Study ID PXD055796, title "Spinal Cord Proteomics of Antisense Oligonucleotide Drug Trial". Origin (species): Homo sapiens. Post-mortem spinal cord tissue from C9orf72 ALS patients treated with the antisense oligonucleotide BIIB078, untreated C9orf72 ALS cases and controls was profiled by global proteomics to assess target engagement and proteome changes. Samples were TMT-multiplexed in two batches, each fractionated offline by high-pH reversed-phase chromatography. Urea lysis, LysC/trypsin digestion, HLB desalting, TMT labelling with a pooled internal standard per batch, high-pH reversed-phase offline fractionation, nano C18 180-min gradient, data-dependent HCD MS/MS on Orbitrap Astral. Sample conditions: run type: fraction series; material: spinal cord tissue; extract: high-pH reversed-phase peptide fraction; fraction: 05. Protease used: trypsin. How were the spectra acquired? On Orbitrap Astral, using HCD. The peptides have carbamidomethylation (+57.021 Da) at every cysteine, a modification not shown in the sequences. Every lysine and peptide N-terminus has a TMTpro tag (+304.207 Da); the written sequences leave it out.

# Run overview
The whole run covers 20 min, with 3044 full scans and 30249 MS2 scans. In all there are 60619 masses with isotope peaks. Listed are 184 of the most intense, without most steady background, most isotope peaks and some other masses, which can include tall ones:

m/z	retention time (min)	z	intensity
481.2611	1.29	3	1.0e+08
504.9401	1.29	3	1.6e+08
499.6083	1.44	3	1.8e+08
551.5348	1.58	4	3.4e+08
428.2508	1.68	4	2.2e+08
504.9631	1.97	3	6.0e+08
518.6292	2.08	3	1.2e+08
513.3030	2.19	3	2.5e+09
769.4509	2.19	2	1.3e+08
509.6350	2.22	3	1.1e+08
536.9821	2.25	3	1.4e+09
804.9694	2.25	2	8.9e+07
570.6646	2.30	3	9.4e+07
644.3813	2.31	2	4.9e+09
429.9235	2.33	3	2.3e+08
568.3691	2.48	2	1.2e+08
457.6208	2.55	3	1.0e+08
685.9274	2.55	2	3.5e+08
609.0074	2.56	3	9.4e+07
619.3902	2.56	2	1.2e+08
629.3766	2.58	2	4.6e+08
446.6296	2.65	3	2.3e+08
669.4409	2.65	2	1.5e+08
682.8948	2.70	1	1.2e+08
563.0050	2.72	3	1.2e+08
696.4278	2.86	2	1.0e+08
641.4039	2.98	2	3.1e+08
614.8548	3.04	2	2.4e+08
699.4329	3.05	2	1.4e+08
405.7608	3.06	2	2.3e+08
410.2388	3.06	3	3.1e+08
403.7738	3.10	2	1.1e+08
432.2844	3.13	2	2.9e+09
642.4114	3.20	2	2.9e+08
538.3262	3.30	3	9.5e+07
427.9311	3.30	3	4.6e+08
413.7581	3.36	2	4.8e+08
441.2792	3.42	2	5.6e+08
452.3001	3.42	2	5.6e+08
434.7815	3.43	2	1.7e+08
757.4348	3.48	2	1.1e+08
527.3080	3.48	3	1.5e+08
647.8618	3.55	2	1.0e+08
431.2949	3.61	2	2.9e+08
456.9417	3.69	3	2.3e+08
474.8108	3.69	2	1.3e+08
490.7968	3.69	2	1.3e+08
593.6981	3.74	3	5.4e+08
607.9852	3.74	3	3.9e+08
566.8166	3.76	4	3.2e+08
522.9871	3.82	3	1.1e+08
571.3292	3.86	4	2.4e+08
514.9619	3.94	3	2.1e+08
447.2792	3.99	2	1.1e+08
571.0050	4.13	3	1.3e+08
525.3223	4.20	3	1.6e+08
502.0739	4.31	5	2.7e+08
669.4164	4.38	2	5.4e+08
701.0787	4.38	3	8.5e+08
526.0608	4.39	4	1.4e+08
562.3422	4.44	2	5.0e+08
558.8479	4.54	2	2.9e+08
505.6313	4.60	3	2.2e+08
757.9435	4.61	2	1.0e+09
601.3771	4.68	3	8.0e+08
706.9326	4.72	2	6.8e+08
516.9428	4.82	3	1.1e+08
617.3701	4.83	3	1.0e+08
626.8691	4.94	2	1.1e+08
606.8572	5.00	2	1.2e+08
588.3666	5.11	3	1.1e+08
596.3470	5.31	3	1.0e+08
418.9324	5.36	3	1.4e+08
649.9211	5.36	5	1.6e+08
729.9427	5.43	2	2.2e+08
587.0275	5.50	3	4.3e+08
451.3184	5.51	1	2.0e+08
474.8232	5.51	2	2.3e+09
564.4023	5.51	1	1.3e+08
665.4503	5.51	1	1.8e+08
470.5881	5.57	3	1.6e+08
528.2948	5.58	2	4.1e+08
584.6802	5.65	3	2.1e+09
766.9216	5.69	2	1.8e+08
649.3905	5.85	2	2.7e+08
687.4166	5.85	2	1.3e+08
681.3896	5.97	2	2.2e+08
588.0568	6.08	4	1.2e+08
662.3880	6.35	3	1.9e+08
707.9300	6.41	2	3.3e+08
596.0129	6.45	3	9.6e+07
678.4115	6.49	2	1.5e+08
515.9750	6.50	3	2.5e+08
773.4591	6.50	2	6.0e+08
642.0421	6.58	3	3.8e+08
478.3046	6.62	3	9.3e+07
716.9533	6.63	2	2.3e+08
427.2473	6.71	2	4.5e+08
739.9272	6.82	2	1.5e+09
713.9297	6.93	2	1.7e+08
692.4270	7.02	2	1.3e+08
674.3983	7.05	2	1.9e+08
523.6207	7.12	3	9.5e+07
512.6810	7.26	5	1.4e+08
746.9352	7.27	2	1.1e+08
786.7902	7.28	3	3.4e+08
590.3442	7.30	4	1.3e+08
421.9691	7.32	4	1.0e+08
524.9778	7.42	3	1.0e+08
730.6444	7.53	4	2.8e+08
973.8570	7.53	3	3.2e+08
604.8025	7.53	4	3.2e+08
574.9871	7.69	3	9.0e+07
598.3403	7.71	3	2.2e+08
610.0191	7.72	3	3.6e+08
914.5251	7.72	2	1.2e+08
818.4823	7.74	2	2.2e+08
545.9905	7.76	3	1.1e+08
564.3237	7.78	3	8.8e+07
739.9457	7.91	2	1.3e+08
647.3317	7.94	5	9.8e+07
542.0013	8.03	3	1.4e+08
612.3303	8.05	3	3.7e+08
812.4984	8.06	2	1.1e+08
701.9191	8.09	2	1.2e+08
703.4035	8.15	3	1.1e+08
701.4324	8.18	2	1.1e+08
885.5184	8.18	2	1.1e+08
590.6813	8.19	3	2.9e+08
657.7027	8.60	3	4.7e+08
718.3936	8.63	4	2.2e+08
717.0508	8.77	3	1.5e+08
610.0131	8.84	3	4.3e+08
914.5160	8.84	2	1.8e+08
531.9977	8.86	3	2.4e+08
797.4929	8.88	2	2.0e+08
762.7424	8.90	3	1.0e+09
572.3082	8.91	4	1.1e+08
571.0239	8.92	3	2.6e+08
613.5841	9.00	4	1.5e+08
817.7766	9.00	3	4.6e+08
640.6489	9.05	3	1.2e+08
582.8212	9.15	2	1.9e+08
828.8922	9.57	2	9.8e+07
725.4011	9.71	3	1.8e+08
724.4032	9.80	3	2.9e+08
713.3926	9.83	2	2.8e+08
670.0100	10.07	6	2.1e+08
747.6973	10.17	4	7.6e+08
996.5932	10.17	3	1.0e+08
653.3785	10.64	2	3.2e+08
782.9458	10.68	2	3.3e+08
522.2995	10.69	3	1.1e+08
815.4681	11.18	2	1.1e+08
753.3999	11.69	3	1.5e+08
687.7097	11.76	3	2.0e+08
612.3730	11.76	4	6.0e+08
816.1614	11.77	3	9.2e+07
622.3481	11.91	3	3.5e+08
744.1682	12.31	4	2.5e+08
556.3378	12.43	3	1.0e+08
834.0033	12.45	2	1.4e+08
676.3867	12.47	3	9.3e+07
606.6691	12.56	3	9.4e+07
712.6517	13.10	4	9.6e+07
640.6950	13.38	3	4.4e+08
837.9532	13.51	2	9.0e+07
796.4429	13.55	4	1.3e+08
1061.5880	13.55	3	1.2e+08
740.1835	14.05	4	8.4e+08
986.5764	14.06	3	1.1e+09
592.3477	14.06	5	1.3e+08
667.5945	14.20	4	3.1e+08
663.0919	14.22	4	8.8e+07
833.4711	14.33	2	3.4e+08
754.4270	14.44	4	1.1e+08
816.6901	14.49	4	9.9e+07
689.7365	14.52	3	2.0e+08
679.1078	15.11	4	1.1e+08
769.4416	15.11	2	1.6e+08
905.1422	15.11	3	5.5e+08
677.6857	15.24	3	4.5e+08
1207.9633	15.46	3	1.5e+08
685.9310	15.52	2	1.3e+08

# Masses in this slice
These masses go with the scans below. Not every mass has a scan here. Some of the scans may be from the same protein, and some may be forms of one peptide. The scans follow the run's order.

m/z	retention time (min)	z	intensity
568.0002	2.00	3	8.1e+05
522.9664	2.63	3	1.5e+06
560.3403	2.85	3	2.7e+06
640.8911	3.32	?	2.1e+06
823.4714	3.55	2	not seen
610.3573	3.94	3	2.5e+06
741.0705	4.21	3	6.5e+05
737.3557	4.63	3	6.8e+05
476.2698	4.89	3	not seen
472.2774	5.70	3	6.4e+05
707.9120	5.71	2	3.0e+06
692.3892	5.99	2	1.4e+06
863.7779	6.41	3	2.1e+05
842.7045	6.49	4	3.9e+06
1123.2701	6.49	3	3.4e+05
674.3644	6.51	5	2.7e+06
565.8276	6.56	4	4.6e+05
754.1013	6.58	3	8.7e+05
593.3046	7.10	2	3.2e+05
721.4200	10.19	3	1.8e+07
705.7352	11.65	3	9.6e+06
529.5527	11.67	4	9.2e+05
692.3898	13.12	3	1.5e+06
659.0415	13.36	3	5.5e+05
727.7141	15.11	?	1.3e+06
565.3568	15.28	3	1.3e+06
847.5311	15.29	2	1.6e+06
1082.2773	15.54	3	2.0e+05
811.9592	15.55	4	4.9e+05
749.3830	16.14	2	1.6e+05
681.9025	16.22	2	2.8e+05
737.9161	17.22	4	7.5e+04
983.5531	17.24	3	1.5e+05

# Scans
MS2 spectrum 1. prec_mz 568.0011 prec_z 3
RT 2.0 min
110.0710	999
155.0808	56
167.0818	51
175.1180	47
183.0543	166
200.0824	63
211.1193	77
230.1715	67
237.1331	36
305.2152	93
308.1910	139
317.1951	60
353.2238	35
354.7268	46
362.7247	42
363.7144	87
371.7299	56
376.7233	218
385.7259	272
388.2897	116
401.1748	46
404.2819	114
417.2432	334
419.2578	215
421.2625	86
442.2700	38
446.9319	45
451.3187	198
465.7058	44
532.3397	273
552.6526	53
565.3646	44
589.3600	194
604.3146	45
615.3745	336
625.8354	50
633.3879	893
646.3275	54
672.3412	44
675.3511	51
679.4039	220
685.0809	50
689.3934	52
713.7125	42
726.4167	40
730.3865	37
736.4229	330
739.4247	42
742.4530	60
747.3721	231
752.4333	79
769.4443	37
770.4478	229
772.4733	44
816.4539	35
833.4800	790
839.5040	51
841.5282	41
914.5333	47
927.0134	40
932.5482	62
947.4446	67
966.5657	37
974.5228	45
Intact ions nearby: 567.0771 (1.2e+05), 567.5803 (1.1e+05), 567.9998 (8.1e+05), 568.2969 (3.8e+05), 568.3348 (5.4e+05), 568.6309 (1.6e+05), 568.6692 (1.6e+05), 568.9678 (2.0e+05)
Marked peaks: 451.3187 (y1) | 565.3646 (y2) | 679.4039 (y4) | 736.4229 (y5) | 833.4800 (y6) | 417.2432 (y6^2) | 932.5482 (y7) | 419.2578 (b1) | 532.3397 (b2) | 633.3879 (b3) | 770.4478 (b4) | 385.7259 (b4^2) | 966.5657 (b6) | 816.4539 (y6-NH3) | 615.3745 (b3-H2O) | 752.4333 (b4-H2O) | 376.7233 (b4-H2O^2) | 742.4530 (a4) | 155.0808 (internal PG) | 237.1331 (internal HV) | 110.0710 (H immonium) | 305.2152 (cleaved tag)
Proposed peptide: NITHVPGGGNK
Reliability: 99%
Next best: n/a

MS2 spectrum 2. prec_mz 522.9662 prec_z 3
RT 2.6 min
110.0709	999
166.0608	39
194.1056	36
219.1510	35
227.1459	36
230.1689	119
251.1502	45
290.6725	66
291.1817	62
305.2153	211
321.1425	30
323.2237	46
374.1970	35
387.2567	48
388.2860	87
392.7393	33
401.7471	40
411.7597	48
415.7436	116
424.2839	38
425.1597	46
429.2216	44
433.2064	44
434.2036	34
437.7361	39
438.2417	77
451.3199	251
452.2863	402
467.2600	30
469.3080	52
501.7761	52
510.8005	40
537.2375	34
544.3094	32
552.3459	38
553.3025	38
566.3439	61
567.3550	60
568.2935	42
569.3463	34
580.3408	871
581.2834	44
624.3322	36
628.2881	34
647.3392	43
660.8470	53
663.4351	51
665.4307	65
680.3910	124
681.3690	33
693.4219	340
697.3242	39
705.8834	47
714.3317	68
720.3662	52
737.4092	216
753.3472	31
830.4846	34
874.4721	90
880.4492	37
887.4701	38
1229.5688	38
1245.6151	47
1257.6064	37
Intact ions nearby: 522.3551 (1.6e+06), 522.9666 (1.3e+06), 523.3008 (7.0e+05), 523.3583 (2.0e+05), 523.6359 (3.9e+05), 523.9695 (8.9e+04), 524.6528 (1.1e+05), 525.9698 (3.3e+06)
Marked peaks: 451.3199 (y1) | 566.3439 (y2) | 680.3910 (y3) | 737.4092 (y4) | 874.4721 (y5) | 437.7361 (y5^2) | 452.2863 (b1) | 580.3408 (b2) | 693.4219 (b3) | 830.4846 (b4) | 415.7436 (b4^2) | 429.2216 (y5-NH3^2) | 424.2839 (a1) | 552.3459 (a2) | 665.4307 (a3) | 251.1502 (internal IH) | 110.0709 (H immonium) | 305.2153 (cleaved tag)
Proposed peptide: FQIHGNDK
Reliability: 99%
Next best: n/a

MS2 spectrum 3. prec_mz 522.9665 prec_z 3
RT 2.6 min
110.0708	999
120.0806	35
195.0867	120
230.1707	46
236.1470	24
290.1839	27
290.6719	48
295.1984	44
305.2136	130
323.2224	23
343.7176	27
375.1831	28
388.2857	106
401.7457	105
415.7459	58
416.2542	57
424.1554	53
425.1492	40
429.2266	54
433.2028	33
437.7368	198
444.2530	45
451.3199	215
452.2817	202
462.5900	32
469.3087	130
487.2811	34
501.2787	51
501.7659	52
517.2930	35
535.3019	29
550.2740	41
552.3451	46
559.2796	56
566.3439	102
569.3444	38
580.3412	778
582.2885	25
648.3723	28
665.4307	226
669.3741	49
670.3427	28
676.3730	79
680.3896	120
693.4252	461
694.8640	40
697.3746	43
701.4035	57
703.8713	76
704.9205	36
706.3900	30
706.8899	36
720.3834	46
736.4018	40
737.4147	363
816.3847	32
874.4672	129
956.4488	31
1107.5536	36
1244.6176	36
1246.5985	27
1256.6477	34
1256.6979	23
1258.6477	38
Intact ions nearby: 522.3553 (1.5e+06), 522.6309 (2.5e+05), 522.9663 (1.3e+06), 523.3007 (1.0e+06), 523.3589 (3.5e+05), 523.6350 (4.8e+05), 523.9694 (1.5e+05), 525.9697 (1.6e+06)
Same precursor as scan 2 and at about the same time. The peaks in common include that scan's b3, b4^2, y1, y2, y3, y4, y5 and y5^2.
Marked peaks: 451.3199 (y1) | 566.3439 (y2) | 680.3896 (y3) | 737.4147 (y4) | 874.4672 (y5) | 437.7368 (y5^2) | 452.2817 (b1) | 580.3412 (b2) | 693.4252 (b3) | 415.7459 (b4^2) | 444.2530 (b5^2) | 501.2787 (b6^2) | 720.3834 (y4-NH3) | 429.2266 (y5-NH3^2) | 550.2740 (b7-NH3^2) | 552.3451 (a2) | 665.4307 (a3) | 517.2930 (parent-NH3^3) | 195.0867 (internal HG) | 424.1554 (internal HGND) | 110.0708 (H immonium) | 120.0806 (F immonium) | 305.2136 (cleaved tag)
Proposed peptide: FQIHGNDK
Reliability: 99%
Next best: n/a

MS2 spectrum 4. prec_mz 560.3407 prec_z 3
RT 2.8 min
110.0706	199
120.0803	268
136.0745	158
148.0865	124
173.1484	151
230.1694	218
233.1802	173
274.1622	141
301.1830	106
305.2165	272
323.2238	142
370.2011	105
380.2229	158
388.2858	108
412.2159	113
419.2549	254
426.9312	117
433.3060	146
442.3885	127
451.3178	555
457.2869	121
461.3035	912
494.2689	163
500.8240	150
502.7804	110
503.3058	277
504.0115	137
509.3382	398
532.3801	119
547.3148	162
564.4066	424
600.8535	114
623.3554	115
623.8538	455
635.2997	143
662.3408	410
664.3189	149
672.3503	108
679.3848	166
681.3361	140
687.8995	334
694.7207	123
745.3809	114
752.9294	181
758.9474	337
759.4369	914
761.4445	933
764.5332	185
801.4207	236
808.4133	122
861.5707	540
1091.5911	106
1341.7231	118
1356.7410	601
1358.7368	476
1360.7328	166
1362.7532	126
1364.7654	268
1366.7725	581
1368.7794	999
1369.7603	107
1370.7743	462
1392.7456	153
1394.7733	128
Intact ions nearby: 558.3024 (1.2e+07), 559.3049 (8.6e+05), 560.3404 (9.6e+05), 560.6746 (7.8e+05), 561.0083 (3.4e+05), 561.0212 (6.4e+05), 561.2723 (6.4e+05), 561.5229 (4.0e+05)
Marked peaks: 451.3178 (y1) | 564.4066 (y2) | 861.5707 (y5) | 509.3382 (y6^2) | 419.2549 (b1) | 547.3148 (b2) | 662.3408 (b3) | 433.3060 (y1-H2O) | 500.8240 (y6-NH3^2) | 801.4207 (b4-NH3)
Proposed peptide: NQDRPSLLK
Reliability: 99%
Next best: n/a

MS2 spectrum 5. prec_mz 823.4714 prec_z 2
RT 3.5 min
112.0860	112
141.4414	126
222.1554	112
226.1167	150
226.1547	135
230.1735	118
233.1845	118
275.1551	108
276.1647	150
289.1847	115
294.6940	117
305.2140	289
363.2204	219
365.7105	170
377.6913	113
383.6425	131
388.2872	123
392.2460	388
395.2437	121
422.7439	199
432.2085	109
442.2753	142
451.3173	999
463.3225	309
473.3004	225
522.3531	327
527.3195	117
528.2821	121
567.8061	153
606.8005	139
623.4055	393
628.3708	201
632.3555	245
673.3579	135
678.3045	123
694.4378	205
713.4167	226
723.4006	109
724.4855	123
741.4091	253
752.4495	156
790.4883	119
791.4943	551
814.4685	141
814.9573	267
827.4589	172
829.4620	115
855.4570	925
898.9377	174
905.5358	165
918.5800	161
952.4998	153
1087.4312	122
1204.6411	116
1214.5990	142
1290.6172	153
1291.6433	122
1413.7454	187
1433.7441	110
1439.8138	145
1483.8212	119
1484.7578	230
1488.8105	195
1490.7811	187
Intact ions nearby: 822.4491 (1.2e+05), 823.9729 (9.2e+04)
Marked peaks: 451.3173 (y1) | 522.3531 (y2) | 623.4055 (y3) | 694.4378 (y4) | 791.4943 (y5) | 905.5358 (y6) | 392.2460 (b1) | 741.4091 (b4) | 855.4570 (b5) | 952.4998 (b6) | 473.3004 (b2-H2O) | 723.4006 (b4-H2O) | 463.3225 (a2) | 713.4167 (a4) | 827.4589 (a5) | 814.4685 (parent-H2O^2) | 814.9573 (parent-NH3^2) | 305.2140 (cleaved tag)
Proposed peptide: SVSYNPATAK
Reliability: 99%
Next best: n/a

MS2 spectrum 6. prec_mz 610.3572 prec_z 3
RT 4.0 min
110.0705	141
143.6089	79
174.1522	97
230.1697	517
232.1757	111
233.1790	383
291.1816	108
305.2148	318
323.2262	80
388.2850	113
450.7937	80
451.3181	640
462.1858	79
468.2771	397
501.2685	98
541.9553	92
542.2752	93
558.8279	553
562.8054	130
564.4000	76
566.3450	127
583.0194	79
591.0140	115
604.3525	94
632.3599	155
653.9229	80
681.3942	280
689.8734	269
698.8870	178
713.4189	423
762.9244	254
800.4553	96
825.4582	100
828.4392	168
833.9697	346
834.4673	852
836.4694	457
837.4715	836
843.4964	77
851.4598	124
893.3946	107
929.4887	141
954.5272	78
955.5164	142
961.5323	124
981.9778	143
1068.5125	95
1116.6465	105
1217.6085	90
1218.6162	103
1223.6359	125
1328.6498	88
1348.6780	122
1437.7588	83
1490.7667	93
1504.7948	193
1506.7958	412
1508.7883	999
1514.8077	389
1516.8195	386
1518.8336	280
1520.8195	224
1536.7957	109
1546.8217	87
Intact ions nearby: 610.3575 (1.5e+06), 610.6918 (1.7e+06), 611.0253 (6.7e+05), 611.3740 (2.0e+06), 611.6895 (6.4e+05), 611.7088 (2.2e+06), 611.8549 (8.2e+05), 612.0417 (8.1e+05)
Marked peaks: 451.3181 (y1) | 566.3450 (y2) | 713.4189 (y3) | 828.4392 (y4) | 929.4887 (y5) | 681.3942 (y6^2) | 468.2771 (b1) | 450.7937 (b2^2) | 1116.6465 (b4) | 558.8279 (b4^2) | 632.3599 (b5^2) | 689.8734 (b6^2) | 604.3525 (parent-H2O^3) | 305.2148 (cleaved tag)
Proposed peptide: YKTDFDK
Reliability: 99%
Next best: n/a

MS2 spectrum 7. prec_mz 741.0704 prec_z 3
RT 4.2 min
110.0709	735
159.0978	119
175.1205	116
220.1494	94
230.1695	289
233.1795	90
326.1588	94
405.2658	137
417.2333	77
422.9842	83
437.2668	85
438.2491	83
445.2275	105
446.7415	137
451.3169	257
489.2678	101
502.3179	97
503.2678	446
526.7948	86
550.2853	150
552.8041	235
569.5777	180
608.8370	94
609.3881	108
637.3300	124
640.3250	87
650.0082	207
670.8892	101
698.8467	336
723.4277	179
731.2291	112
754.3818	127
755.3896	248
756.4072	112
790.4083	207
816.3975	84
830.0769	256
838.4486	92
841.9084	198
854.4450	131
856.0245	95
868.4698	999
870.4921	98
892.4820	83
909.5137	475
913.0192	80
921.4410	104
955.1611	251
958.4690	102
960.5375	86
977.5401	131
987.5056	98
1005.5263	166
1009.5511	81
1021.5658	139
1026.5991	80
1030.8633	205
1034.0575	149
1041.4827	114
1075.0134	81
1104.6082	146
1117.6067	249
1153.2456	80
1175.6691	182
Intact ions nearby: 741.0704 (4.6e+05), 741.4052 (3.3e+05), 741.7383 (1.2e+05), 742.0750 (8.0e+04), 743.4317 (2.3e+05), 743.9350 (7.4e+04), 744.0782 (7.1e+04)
Marked peaks: 451.3169 (y1) | 609.3881 (y3) | 723.4277 (y4) | 909.5137 (y5) | 1117.6067 (y7) | 608.8370 (y8^2) | 755.3896 (b4) | 868.4698 (b5) | 1005.5263 (b6) | 503.2678 (b6^2) | 1104.6082 (b7) | 552.8041 (b7^2) | 892.4820 (y5-NH3) | 446.7415 (y5-NH3^2) | 987.5056 (b6-H2O) | 841.9084 (b12-NH3^2) | 977.5401 (a6) | 445.2275 (internal HVAH) | 110.0709 (H immonium)
Proposed peptide: YSAELHVAHWNSAK
Reliability: 99%
Next best: n/a

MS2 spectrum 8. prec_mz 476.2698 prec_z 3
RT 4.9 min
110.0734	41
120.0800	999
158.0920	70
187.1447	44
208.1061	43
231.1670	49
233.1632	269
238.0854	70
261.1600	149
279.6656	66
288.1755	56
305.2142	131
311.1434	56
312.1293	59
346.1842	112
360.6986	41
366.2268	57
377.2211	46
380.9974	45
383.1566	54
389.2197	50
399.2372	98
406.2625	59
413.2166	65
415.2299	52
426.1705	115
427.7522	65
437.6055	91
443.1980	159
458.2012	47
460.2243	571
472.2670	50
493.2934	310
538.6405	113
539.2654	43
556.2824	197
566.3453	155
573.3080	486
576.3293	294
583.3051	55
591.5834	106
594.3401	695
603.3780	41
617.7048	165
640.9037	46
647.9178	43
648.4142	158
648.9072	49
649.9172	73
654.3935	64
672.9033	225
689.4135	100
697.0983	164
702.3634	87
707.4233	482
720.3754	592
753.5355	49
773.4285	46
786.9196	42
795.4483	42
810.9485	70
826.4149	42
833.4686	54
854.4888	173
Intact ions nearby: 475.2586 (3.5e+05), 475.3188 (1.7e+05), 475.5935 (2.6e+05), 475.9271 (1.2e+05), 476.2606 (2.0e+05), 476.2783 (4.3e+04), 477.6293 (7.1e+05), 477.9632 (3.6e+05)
Marked peaks: 346.1842 (y3) | 460.2243 (y4) | 573.3080 (y5) | 720.3754 (y6) | 833.4686 (y7) | 406.2625 (b1) | 493.2934 (b2) | 594.3401 (b3) | 707.4233 (b4) | 854.4888 (b5) | 158.0920 (y1-NH3) | 443.1980 (y4-NH3) | 556.2824 (y5-NH3) | 576.3293 (b3-H2O) | 689.4135 (b4-H2O) | 566.3453 (a3) | 233.1632 (internal IF-CO) | 261.1600 (internal IF) | 120.0800 (F immonium) | 305.2142 (cleaved tag)
Proposed peptide: TSTIFLNGNR
Reliability: 99%
Next best: n/a

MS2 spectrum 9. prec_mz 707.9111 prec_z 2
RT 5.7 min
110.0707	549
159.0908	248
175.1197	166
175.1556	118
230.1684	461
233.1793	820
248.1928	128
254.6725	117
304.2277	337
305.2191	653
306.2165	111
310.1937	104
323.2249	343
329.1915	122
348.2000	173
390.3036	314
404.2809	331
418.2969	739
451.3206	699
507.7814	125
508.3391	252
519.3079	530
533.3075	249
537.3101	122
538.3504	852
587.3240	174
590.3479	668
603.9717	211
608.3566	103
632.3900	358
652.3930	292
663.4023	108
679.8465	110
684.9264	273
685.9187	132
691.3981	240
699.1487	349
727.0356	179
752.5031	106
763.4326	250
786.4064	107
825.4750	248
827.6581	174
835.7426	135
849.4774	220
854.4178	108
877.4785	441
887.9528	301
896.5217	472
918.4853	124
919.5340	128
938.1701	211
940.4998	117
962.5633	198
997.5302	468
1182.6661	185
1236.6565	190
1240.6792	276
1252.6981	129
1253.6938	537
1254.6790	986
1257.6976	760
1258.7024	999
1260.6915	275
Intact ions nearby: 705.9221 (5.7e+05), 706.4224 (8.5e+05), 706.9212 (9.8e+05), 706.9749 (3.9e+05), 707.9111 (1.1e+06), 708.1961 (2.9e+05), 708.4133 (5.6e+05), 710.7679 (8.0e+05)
Marked peaks: 451.3206 (y1) | 538.3504 (y2) | 825.4750 (y4) | 940.4998 (y5) | 997.5302 (y6) | 418.2969 (b1) | 590.3479 (b3) | 691.3981 (b4) | 877.4785 (b5) | 390.3036 (a1) | 663.4023 (a4) | 849.4774 (a5) | 159.0908 (W immonium)
Proposed peptide: IGDTWSK
Reliability: 99%
Next best: n/a

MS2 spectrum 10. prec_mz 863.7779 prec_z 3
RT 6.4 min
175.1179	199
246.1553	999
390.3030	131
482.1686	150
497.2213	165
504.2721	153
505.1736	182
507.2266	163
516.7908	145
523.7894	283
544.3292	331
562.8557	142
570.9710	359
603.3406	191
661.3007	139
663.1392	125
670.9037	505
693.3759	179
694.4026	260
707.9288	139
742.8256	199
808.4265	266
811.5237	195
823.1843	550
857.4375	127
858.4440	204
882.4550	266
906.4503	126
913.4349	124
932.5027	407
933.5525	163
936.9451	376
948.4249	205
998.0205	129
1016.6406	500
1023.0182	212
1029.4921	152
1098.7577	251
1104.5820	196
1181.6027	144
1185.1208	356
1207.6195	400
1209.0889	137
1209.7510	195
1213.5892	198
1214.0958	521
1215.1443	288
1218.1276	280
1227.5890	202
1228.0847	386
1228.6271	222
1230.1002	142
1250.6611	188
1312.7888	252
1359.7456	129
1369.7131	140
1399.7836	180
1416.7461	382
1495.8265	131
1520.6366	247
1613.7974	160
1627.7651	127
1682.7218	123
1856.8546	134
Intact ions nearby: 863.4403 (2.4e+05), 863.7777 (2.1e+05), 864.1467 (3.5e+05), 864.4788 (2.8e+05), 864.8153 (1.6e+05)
Marked peaks: 175.1179 (y1) | 246.1553 (y2) | 1520.6366 (y15) | 936.9451 (y18^2) | 670.9037 (b11^2) | 1207.6195 (b21^2) | 507.2266 (y4-NH3) | 390.3030 (a1) | 857.4375 (parent-H2O^3) | 482.1686 (internal CSAY)
Proposed peptide: LQGLRPVGSGAYGSVCSAYDAR via the M+1 peak
Reliability: 30%
Next best: n/a

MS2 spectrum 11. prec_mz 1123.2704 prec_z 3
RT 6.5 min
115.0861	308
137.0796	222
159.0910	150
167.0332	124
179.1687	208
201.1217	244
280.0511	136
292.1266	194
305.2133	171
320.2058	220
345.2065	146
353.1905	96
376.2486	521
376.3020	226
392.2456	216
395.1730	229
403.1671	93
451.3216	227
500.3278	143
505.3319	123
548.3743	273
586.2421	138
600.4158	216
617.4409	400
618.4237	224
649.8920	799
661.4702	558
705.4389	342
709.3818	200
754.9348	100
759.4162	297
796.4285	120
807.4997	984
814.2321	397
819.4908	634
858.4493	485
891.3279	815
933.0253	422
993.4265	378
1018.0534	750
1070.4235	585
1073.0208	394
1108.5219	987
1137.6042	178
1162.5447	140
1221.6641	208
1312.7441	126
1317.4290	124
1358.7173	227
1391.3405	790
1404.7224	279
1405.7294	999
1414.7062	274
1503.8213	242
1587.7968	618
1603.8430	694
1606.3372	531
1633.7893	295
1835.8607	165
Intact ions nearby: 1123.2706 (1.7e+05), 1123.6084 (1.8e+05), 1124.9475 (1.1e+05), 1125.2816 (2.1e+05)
Marked peaks: 451.3216 (y1) | 754.9348 (y10^2) | 933.0253 (y13^2) | 1018.0534 (y15^2) | 392.2456 (b1) | 505.3319 (b2) | 618.4237 (b3) | 705.4389 (b4) | 819.4908 (b5) | 1404.7224 (b11) | 1503.8213 (b12) | 600.4158 (b3-H2O) | 305.2133 (cleaved tag)
Proposed peptide: SLLSNVEGDNAVPMQHNNRPTQPLK
Reliability: 90%
Next best: n/a

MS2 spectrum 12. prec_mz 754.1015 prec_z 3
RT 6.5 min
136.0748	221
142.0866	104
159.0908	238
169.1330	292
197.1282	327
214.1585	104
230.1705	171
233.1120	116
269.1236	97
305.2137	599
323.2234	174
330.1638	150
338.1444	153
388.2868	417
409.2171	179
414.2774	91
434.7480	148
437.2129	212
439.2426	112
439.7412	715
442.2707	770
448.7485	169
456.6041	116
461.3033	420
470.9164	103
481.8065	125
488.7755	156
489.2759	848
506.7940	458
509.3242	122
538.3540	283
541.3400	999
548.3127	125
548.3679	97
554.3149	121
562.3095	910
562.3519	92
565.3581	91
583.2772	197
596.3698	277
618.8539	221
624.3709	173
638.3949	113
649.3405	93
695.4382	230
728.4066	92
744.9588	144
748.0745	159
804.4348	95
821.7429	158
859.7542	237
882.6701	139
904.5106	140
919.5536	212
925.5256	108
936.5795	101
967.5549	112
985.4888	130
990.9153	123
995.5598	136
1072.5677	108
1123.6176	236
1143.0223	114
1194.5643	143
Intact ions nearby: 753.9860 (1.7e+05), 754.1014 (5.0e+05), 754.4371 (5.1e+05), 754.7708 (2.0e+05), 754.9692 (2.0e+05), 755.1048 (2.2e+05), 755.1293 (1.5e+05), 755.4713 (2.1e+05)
Marked peaks: 233.1120 (y2) | 330.1638 (y3) | 925.5256 (y5) | 442.2707 (b1) | 541.3400 (b2) | 638.3949 (b3) | 448.7485 (b7^2) | 995.5598 (b8) | 1123.6176 (b9) | 562.3095 (b9^2) | 618.8539 (b10^2) | 624.3709 (y8-H2O^2) | 439.7412 (b7-H2O^2) | 489.2759 (b8-H2O^2) | 414.2774 (a1) | 967.5549 (a8) | 169.1330 (internal VP-CO) | 197.1282 (internal VP) | 269.1236 (internal PGGG) | 596.3698 (internal YK) | 695.4382 (internal VYK) | 136.0748 (Y immonium) | 305.2137 (cleaved tag)
Proposed peptide: HVPGGGSVQIVYKPVD
Reliability: 99%
Next best: n/a

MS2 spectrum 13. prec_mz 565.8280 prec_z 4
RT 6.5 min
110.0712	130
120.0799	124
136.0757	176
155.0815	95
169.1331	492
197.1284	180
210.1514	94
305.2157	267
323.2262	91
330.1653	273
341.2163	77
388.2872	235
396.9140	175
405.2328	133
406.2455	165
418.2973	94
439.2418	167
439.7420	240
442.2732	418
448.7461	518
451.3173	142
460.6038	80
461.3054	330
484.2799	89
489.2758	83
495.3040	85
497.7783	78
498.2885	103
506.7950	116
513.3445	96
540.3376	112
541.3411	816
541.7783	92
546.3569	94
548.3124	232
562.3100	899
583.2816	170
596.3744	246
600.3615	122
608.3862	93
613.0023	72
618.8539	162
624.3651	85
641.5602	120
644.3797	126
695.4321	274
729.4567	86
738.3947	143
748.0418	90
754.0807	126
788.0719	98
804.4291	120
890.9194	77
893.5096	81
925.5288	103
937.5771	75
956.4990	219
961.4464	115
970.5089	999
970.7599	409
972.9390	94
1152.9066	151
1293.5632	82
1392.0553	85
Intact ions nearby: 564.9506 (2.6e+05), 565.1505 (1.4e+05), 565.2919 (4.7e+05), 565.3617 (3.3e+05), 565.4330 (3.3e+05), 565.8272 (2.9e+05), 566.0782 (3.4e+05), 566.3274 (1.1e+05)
The same neutral mass as scan 12, at another charge and at about the same time. The peaks in common include scan 12's b1, b2, b7^2, b9^2, b10^2, y3 and y5.
Marked peaks: 330.1653 (y3) | 925.5288 (y5) | 442.2732 (b1) | 541.3411 (b2) | 405.2328 (b6^2) | 448.7461 (b7^2) | 562.3100 (b9^2) | 618.8539 (b10^2) | 644.3797 (b13^3) | 624.3651 (y8-H2O^2) | 439.7420 (b7-H2O^2) | 489.2758 (b8-H2O^2) | 513.3445 (a2) | 341.2163 (internal VQI) | 110.0712 (H immonium) | 136.0757 (Y immonium) | 305.2157 (cleaved tag)
Proposed peptide: HVPGGGSVQIVYKPVD
Reliability: 99%
Next best: n/a

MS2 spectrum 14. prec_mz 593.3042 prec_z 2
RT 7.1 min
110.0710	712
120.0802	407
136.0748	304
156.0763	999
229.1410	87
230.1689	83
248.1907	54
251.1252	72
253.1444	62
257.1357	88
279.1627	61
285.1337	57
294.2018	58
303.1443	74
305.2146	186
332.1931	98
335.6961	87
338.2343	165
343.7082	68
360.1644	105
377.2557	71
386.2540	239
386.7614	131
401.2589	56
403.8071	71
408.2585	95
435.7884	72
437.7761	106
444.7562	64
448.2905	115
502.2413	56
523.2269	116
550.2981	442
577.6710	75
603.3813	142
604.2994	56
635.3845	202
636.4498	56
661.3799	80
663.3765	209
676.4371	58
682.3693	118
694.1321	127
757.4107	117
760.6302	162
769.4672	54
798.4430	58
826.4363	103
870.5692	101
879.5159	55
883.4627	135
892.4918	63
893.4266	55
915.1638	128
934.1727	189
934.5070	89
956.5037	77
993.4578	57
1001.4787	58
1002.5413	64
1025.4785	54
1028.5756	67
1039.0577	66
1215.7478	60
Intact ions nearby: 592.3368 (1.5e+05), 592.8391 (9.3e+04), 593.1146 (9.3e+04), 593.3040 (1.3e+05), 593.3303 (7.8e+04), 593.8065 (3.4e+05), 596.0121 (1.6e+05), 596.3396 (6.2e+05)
Marked peaks: 156.0763 (y1) | 303.1443 (y2) | 360.1644 (y3) | 523.2269 (y4) | 550.2981 (b2) | 663.3765 (b3) | 826.4363 (b4) | 883.4627 (b5) | 285.1337 (y2-H2O) | 408.2585 (a1) | 635.3845 (a3) | 798.4430 (a4) | 110.0710 (H immonium) | 120.0802 (F immonium) | 136.0748 (Y immonium) | 305.2146 (cleaved tag)
Proposed peptide: MNLYGFH
Reliability: 95%
Next best: n/a

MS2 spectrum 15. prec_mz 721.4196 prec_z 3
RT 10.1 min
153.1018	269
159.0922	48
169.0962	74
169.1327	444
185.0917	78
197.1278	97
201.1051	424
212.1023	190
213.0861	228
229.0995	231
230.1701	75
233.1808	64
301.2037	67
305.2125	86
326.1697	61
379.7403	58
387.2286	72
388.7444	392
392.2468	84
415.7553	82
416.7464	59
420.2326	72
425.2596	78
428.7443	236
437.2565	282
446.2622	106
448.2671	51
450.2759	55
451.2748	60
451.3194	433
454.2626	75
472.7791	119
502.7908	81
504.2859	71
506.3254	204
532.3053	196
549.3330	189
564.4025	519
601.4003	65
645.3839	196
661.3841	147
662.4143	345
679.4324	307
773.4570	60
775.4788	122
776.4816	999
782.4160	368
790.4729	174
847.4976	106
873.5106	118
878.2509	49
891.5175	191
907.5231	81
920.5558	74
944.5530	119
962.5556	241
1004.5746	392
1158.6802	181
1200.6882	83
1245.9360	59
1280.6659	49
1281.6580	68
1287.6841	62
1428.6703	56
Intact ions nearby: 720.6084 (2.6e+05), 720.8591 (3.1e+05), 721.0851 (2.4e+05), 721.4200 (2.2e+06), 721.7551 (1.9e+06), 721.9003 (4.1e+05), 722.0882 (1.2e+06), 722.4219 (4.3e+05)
Marked peaks: 451.3194 (y1) | 564.4025 (y2) | 679.4324 (y3) | 776.4816 (y4) | 388.7444 (y4^2) | 907.5231 (y5) | 454.2626 (y5^2) | 1004.5746 (y6) | 502.7908 (y6^2) | 1200.6882 (y8) | 392.2468 (b1) | 549.3330 (b2) | 662.4143 (b3) | 790.4729 (b4) | 891.5175 (b5) | 446.2622 (b5^2) | 962.5556 (b6) | 1158.6802 (b8) | 379.7403 (y4-H2O^2) | 532.3053 (b2-NH3) | 645.3839 (b3-NH3) | 387.2286 (b4-NH3^2) | 873.5106 (b5-H2O) | 437.2565 (b5-H2O^2) | 944.5530 (b6-H2O) | 472.7791 (b6-H2O^2) | 169.0962 (internal AP) | 169.1327 (internal PV-CO) | 185.0917 (internal PD-CO) | 197.1278 (internal PV) | 201.1051 (internal PM-CO) | 213.0861 (internal PD) | 229.0995 (internal PM) | 326.1697 (internal PDL) | 305.2125 (cleaved tag)
Proposed peptide: SR[Deamidated]LQTAPVPMPDLK
Reliability: 90%
Next best: n/a

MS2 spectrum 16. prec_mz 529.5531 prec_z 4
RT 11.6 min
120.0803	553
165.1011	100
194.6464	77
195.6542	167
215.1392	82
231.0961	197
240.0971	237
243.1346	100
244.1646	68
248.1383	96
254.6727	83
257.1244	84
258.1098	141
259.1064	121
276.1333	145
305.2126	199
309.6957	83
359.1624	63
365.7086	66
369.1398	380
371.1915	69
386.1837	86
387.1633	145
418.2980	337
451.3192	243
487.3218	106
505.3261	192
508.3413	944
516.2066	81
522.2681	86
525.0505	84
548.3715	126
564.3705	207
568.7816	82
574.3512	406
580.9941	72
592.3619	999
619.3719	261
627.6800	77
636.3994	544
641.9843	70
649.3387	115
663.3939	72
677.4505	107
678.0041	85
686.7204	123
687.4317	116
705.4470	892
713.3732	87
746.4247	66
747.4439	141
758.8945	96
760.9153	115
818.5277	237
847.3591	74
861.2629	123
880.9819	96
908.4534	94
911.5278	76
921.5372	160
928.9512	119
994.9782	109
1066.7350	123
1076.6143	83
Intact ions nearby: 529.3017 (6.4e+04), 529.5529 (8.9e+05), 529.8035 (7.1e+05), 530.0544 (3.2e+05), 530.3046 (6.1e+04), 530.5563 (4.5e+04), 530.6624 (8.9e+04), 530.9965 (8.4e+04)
Marked peaks: 451.3192 (y1) | 508.3413 (y2) | 254.6727 (y2^2) | 636.3994 (y3) | 911.5278 (y5) | 649.3387 (y8^2) | 418.2980 (b1) | 505.3261 (b2) | 592.3619 (b3) | 705.4470 (b4) | 818.5277 (b5) | 1076.6143 (b7) | 619.3719 (y3-NH3) | 487.3218 (b2-H2O) | 574.3512 (b3-H2O) | 687.4317 (b4-H2O) | 564.3705 (a3) | 677.4505 (a4) | 525.0505 (parent-H2O^4) | 215.1392 (internal LE-CO) | 240.0971 (internal EQ-H2O) | 243.1346 (internal LE) | 248.1383 (internal QF-CO) | 257.1244 (internal QQ) | 258.1098 (internal EQ) | 276.1333 (internal QF) | 120.0803 (F immonium) | 305.2126 (cleaved tag)
Proposed peptide: ISSLLEEQFQQGK
Reliability: 99%
Next best: n/a

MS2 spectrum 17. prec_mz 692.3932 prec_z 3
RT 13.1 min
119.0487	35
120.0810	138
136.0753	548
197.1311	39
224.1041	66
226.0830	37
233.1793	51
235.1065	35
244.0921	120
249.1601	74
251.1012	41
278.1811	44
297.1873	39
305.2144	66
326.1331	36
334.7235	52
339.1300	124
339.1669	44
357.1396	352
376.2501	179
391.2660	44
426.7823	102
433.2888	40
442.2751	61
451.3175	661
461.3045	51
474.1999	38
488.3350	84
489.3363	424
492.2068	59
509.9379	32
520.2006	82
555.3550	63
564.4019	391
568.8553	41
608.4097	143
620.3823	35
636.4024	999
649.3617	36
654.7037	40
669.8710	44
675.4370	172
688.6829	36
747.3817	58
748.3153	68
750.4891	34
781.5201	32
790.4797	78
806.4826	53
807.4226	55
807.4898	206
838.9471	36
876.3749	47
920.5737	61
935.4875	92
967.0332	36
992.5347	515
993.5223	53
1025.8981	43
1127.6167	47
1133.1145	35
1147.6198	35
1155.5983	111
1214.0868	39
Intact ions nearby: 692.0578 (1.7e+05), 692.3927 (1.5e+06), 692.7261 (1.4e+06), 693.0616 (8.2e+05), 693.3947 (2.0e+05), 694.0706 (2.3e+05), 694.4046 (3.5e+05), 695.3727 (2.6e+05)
Marked peaks: 451.3175 (y1) | 564.4019 (y2) | 807.4898 (y4) | 920.5737 (y5) | 376.2501 (b1) | 489.3363 (b2) | 636.4024 (b3) | 790.4797 (b5) | 992.5347 (b7) | 1155.5983 (b8) | 675.4370 (y3-NH3) | 608.4097 (a3) | 244.0921 (internal DQ) | 357.1396 (internal PGSD) | 520.2006 (internal PGSDY) | 120.0810 (F immonium) | 136.0753 (Y immonium) | 305.2144 (cleaved tag)
Proposed peptide: ALFPGSDYIDQLK
Reliability: 99%
Next best: n/a

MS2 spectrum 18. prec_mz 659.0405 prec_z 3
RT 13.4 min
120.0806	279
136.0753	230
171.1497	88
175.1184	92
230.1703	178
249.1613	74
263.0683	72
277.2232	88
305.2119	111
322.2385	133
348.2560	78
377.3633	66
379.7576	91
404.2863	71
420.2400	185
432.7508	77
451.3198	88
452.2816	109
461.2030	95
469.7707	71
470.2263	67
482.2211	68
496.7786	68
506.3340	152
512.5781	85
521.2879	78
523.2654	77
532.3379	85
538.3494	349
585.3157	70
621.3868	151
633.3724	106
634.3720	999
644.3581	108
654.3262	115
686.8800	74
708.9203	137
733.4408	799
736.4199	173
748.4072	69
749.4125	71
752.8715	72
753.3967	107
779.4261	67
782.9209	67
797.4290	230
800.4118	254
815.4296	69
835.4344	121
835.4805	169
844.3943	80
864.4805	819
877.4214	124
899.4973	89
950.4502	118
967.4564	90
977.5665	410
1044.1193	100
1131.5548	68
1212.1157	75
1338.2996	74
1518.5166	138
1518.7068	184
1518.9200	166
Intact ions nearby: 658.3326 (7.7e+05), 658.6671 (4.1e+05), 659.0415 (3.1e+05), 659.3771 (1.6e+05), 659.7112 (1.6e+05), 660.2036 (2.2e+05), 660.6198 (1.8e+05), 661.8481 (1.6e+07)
Marked peaks: 451.3198 (y1) | 538.3494 (y2) | 800.4118 (y4) | 420.2400 (b1) | 521.2879 (b2) | 634.3720 (b3) | 733.4408 (b4) | 864.4805 (b5) | 977.5665 (b6) | 621.3868 (y3-CH4SO) | 736.4199 (y4-CH4SO) | 835.4805 (y5-CH4SO) | 263.0683 (internal DM[Oxidation]) | 461.2030 (internal VVDM[Oxidation]) | 305.2119 (cleaved tag)
Proposed peptide: DTLVMLVVDM[Oxidation]SK
Reliability: 99%
Next best: n/a

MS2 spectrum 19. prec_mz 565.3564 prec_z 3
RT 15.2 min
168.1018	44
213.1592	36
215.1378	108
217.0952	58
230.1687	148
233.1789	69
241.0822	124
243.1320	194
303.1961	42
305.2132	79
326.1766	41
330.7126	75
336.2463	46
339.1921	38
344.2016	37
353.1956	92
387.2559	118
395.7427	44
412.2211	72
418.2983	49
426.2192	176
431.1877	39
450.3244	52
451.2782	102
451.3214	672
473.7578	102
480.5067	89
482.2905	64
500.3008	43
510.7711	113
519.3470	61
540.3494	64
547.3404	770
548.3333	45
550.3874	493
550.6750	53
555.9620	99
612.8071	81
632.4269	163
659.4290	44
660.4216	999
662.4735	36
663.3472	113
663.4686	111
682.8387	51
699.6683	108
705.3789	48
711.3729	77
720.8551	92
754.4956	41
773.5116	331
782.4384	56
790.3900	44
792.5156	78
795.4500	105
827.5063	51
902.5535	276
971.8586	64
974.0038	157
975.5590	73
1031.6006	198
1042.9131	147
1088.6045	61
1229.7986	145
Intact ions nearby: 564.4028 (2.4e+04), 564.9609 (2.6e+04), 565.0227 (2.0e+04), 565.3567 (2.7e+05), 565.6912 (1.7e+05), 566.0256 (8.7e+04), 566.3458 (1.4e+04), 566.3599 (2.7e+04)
Marked peaks: 451.3214 (y1) | 550.3874 (y2) | 663.4686 (y3) | 792.5156 (y4) | 418.2983 (b1) | 547.3404 (b2) | 660.4216 (b3) | 773.5116 (b4) | 902.5535 (b5) | 1031.6006 (b6) | 519.3470 (a2) | 632.4269 (a3) | 213.1592 (internal LV) | 215.1378 (internal EI-CO) | 243.1320 (internal EI) | 305.2132 (cleaved tag)
Proposed peptide: LEILEELVK
Reliability: 99%
Next best: n/a

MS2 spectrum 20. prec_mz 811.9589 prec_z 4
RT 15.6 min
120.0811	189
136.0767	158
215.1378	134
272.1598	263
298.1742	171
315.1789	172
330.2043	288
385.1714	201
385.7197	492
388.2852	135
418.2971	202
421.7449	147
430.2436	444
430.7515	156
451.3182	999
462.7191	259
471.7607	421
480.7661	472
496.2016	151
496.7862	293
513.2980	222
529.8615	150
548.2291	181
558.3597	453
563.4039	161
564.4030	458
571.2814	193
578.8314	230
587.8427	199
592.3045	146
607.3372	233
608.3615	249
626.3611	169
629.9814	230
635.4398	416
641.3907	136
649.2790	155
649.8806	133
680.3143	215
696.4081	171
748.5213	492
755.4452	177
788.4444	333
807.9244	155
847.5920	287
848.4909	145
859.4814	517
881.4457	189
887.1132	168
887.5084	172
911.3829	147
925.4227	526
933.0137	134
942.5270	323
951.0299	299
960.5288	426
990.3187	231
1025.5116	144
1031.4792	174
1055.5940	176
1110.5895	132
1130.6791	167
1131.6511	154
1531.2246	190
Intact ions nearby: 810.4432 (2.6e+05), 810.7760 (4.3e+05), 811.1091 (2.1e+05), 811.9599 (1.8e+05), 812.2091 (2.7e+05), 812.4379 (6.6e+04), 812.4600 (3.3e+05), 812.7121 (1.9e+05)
Marked peaks: 451.3182 (y1) | 564.4030 (y2) | 635.4398 (y3) | 748.5213 (y4) | 847.5920 (y5) | 951.0299 (y14^2) | 558.3597 (b3) | 788.4444 (b5) | 859.4814 (b6) | 960.5288 (b7) | 641.3907 (b4-H2O) | 942.5270 (b7-H2O) | 1055.5940 (b8-H2O) | 272.1598 (internal ITG) | 385.1714 (internal EPGT) | 548.2291 (internal PGTEY) | 649.2790 (internal PGTEYT) | 136.0767 (Y immonium)
Proposed peptide: PGVTEATITGLEPGTEYTIYVIALK
Reliability: 90%
Next best: n/a

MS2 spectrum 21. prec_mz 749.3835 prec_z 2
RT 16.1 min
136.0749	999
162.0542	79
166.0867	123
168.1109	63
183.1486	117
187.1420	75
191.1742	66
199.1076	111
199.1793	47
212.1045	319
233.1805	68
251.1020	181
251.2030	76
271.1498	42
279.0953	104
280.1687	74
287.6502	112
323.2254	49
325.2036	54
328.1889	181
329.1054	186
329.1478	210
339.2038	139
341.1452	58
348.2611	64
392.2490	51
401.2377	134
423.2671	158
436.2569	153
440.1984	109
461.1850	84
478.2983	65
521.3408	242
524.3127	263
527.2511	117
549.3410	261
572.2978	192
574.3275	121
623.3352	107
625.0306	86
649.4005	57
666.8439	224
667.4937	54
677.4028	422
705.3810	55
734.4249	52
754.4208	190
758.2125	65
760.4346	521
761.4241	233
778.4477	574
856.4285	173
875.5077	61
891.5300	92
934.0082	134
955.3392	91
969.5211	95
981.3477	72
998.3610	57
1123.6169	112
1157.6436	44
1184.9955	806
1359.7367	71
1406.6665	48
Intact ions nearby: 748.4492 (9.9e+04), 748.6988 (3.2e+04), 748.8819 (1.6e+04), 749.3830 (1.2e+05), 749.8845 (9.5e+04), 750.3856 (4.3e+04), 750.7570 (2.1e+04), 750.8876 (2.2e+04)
Marked peaks: 166.0867 (y1) | 329.1478 (y2) | 436.2569 (b1) | 549.3410 (b2) | 677.4028 (b3) | 778.4477 (b4) | 891.5300 (b5) | 760.4346 (b4-H2O) | 761.4241 (b4-NH3) | 521.3408 (a2) | 649.4005 (a3) | 136.0749 (Y immonium)
Proposed peptide: MLQTLYDYF
Reliability: 99%
Next best: n/a

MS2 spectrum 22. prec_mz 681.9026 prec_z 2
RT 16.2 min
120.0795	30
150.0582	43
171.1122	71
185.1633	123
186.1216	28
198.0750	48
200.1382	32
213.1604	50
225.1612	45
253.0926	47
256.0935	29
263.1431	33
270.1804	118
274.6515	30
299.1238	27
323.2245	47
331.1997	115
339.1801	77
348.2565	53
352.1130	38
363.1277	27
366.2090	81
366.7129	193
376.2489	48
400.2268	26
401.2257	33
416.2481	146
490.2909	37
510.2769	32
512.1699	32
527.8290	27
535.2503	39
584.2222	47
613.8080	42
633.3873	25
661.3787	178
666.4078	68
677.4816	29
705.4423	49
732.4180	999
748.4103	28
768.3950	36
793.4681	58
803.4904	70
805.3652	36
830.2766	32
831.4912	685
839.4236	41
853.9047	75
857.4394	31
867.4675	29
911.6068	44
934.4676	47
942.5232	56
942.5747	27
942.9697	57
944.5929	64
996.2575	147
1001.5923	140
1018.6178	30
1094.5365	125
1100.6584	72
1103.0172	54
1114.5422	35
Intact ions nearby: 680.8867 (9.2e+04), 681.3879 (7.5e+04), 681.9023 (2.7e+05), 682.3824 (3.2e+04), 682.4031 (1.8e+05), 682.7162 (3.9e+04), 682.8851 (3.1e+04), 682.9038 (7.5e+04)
Marked peaks: 150.0582 (y1) | 263.1431 (y2) | 376.2489 (b1) | 661.3787 (b4) | 732.4180 (b5) | 831.4912 (b6) | 1001.5923 (b8) | 1100.6584 (b9) | 348.2565 (a1) | 633.3873 (a4) | 803.4904 (a6) | 171.1122 (internal GL) | 185.1633 (internal VI-CO) | 213.1604 (internal VI) | 270.1804 (internal VIG)
Proposed peptide: ADGLAVIGVLM
Reliability: 99%
Next best: n/a

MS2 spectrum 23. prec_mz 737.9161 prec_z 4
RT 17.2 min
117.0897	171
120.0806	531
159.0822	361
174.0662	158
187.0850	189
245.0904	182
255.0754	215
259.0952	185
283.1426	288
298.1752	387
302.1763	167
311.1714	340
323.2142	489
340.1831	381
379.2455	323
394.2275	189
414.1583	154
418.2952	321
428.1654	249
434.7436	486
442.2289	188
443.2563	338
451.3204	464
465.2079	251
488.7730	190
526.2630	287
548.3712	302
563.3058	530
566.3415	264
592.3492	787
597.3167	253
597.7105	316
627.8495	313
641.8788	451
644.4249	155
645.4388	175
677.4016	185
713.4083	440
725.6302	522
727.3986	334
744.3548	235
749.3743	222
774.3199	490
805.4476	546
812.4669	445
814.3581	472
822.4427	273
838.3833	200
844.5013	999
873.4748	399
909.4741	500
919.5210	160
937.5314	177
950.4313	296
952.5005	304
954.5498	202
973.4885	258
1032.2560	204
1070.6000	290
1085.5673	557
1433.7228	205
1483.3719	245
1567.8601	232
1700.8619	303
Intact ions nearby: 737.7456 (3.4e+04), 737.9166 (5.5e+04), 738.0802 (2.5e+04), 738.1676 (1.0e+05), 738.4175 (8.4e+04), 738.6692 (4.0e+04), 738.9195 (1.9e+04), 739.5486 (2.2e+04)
Marked peaks: 451.3204 (y1) | 566.3415 (y2) | 713.4083 (y3) | 563.3058 (y7^2) | 727.3986 (y11^2) | 418.2952 (b1) | 844.5013 (b5) | 1070.6000 (b7) | 298.1752 (internal PLS) | 340.1831 (internal EPL) | 120.0806 (F immonium)
Proposed peptide: IEPLSPELVAAASAVADSLPFDK
Reliability: 90%
Next best: n/a

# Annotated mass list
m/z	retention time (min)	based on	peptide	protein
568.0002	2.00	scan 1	NITHVPGGGNK	MAPT
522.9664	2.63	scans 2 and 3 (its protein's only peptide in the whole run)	FQIHGNDK	AVIL (rests on one peptide)
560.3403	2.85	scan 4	NQDRPSLLK	CERS2
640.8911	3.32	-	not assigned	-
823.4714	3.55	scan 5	SVSYNPATAK	CA1
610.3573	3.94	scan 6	YKTDFDK	IDH2
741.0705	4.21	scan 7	YSAELHVAHWNSAK	CA1
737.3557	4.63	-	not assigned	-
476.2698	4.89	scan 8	TSTIFLNGNR	TNXB
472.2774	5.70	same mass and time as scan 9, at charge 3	IGDTWSK	FN1
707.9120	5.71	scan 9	IGDTWSK	FN1
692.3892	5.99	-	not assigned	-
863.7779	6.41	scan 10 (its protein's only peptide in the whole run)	LQGLRPVGSGAYGSVCSAYDAR via the M+1 peak (only a guess)	MAPK11, if the peptide is right (rests on one peptide)
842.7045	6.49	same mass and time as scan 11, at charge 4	SLLSNVEGDNAVPMQHNNRPTQPLK	CA1
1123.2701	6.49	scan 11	SLLSNVEGDNAVPMQHNNRPTQPLK	CA1
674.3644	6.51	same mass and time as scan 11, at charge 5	SLLSNVEGDNAVPMQHNNRPTQPLK	CA1
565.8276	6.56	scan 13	HVPGGGSVQIVYKPVD	MAPT
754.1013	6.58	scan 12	HVPGGGSVQIVYKPVD	MAPT
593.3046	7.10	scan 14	MNLYGFH	TNXB
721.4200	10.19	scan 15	SR[Deamidated]LQTAPVPMPDLK	MAPT
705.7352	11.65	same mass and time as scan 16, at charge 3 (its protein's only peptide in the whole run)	ISSLLEEQFQQGK	RPS8 (rests on one peptide)
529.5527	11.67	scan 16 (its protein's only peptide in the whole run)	ISSLLEEQFQQGK	RPS8 (rests on one peptide)
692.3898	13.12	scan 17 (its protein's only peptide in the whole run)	ALFPGSDYIDQLK	MAPK11 (rests on one peptide)
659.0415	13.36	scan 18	DTLVMLVVDM[Oxidation]SK	DYNC1LI1
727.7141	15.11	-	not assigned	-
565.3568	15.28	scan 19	LEILEELVK	TNXB
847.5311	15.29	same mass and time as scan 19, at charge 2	LEILEELVK	TNXB
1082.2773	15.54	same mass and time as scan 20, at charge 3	PGVTEATITGLEPGTEYTIYVIALK	FN1
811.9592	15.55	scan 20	PGVTEATITGLEPGTEYTIYVIALK	FN1
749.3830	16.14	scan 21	MLQTLYDYF	CERS2
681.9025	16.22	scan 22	ADGLAVIGVLM	CA1
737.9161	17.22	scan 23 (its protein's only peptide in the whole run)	IEPLSPELVAAASAVADSLPFDK	MRPS31 (rests on one peptide)
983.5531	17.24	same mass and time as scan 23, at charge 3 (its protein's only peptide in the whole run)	IEPLSPELVAAASAVADSLPFDK	MRPS31 (rests on one peptide)

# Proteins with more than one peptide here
- Scans 1, 12, 13 and 15: 3 peptides of Microtubule-associated protein tau (MAPT, P10636). These scans cover residues 558-571, 616-631 and 676-686 of its 758 residues.
- Scans 4 and 21: 2 peptides of Ceramide synthase 2 (CERS2, Q96G23). These scans cover residues 1-9 and 123-131 of its 380 residues.
- Scans 5, 7, 11 and 22: 4 peptides of Carbonic anhydrase 1 (CA1, P00915). These scans cover residues 49-58, 115-128, 139-149 and 229-253 of its 261 residues.
- Scans 8, 14 and 19: 3 peptides of Tenascin-X (TNXB, P22105). These scans cover residues 107-115, 2053-2059 and 4043-4052 of its 4244 residues.
- Scans 9 and 20: 2 peptides of Fibronectin (FN1, P02751). These scans cover residues 242-248 and 2044-2068 of its 2477 residues.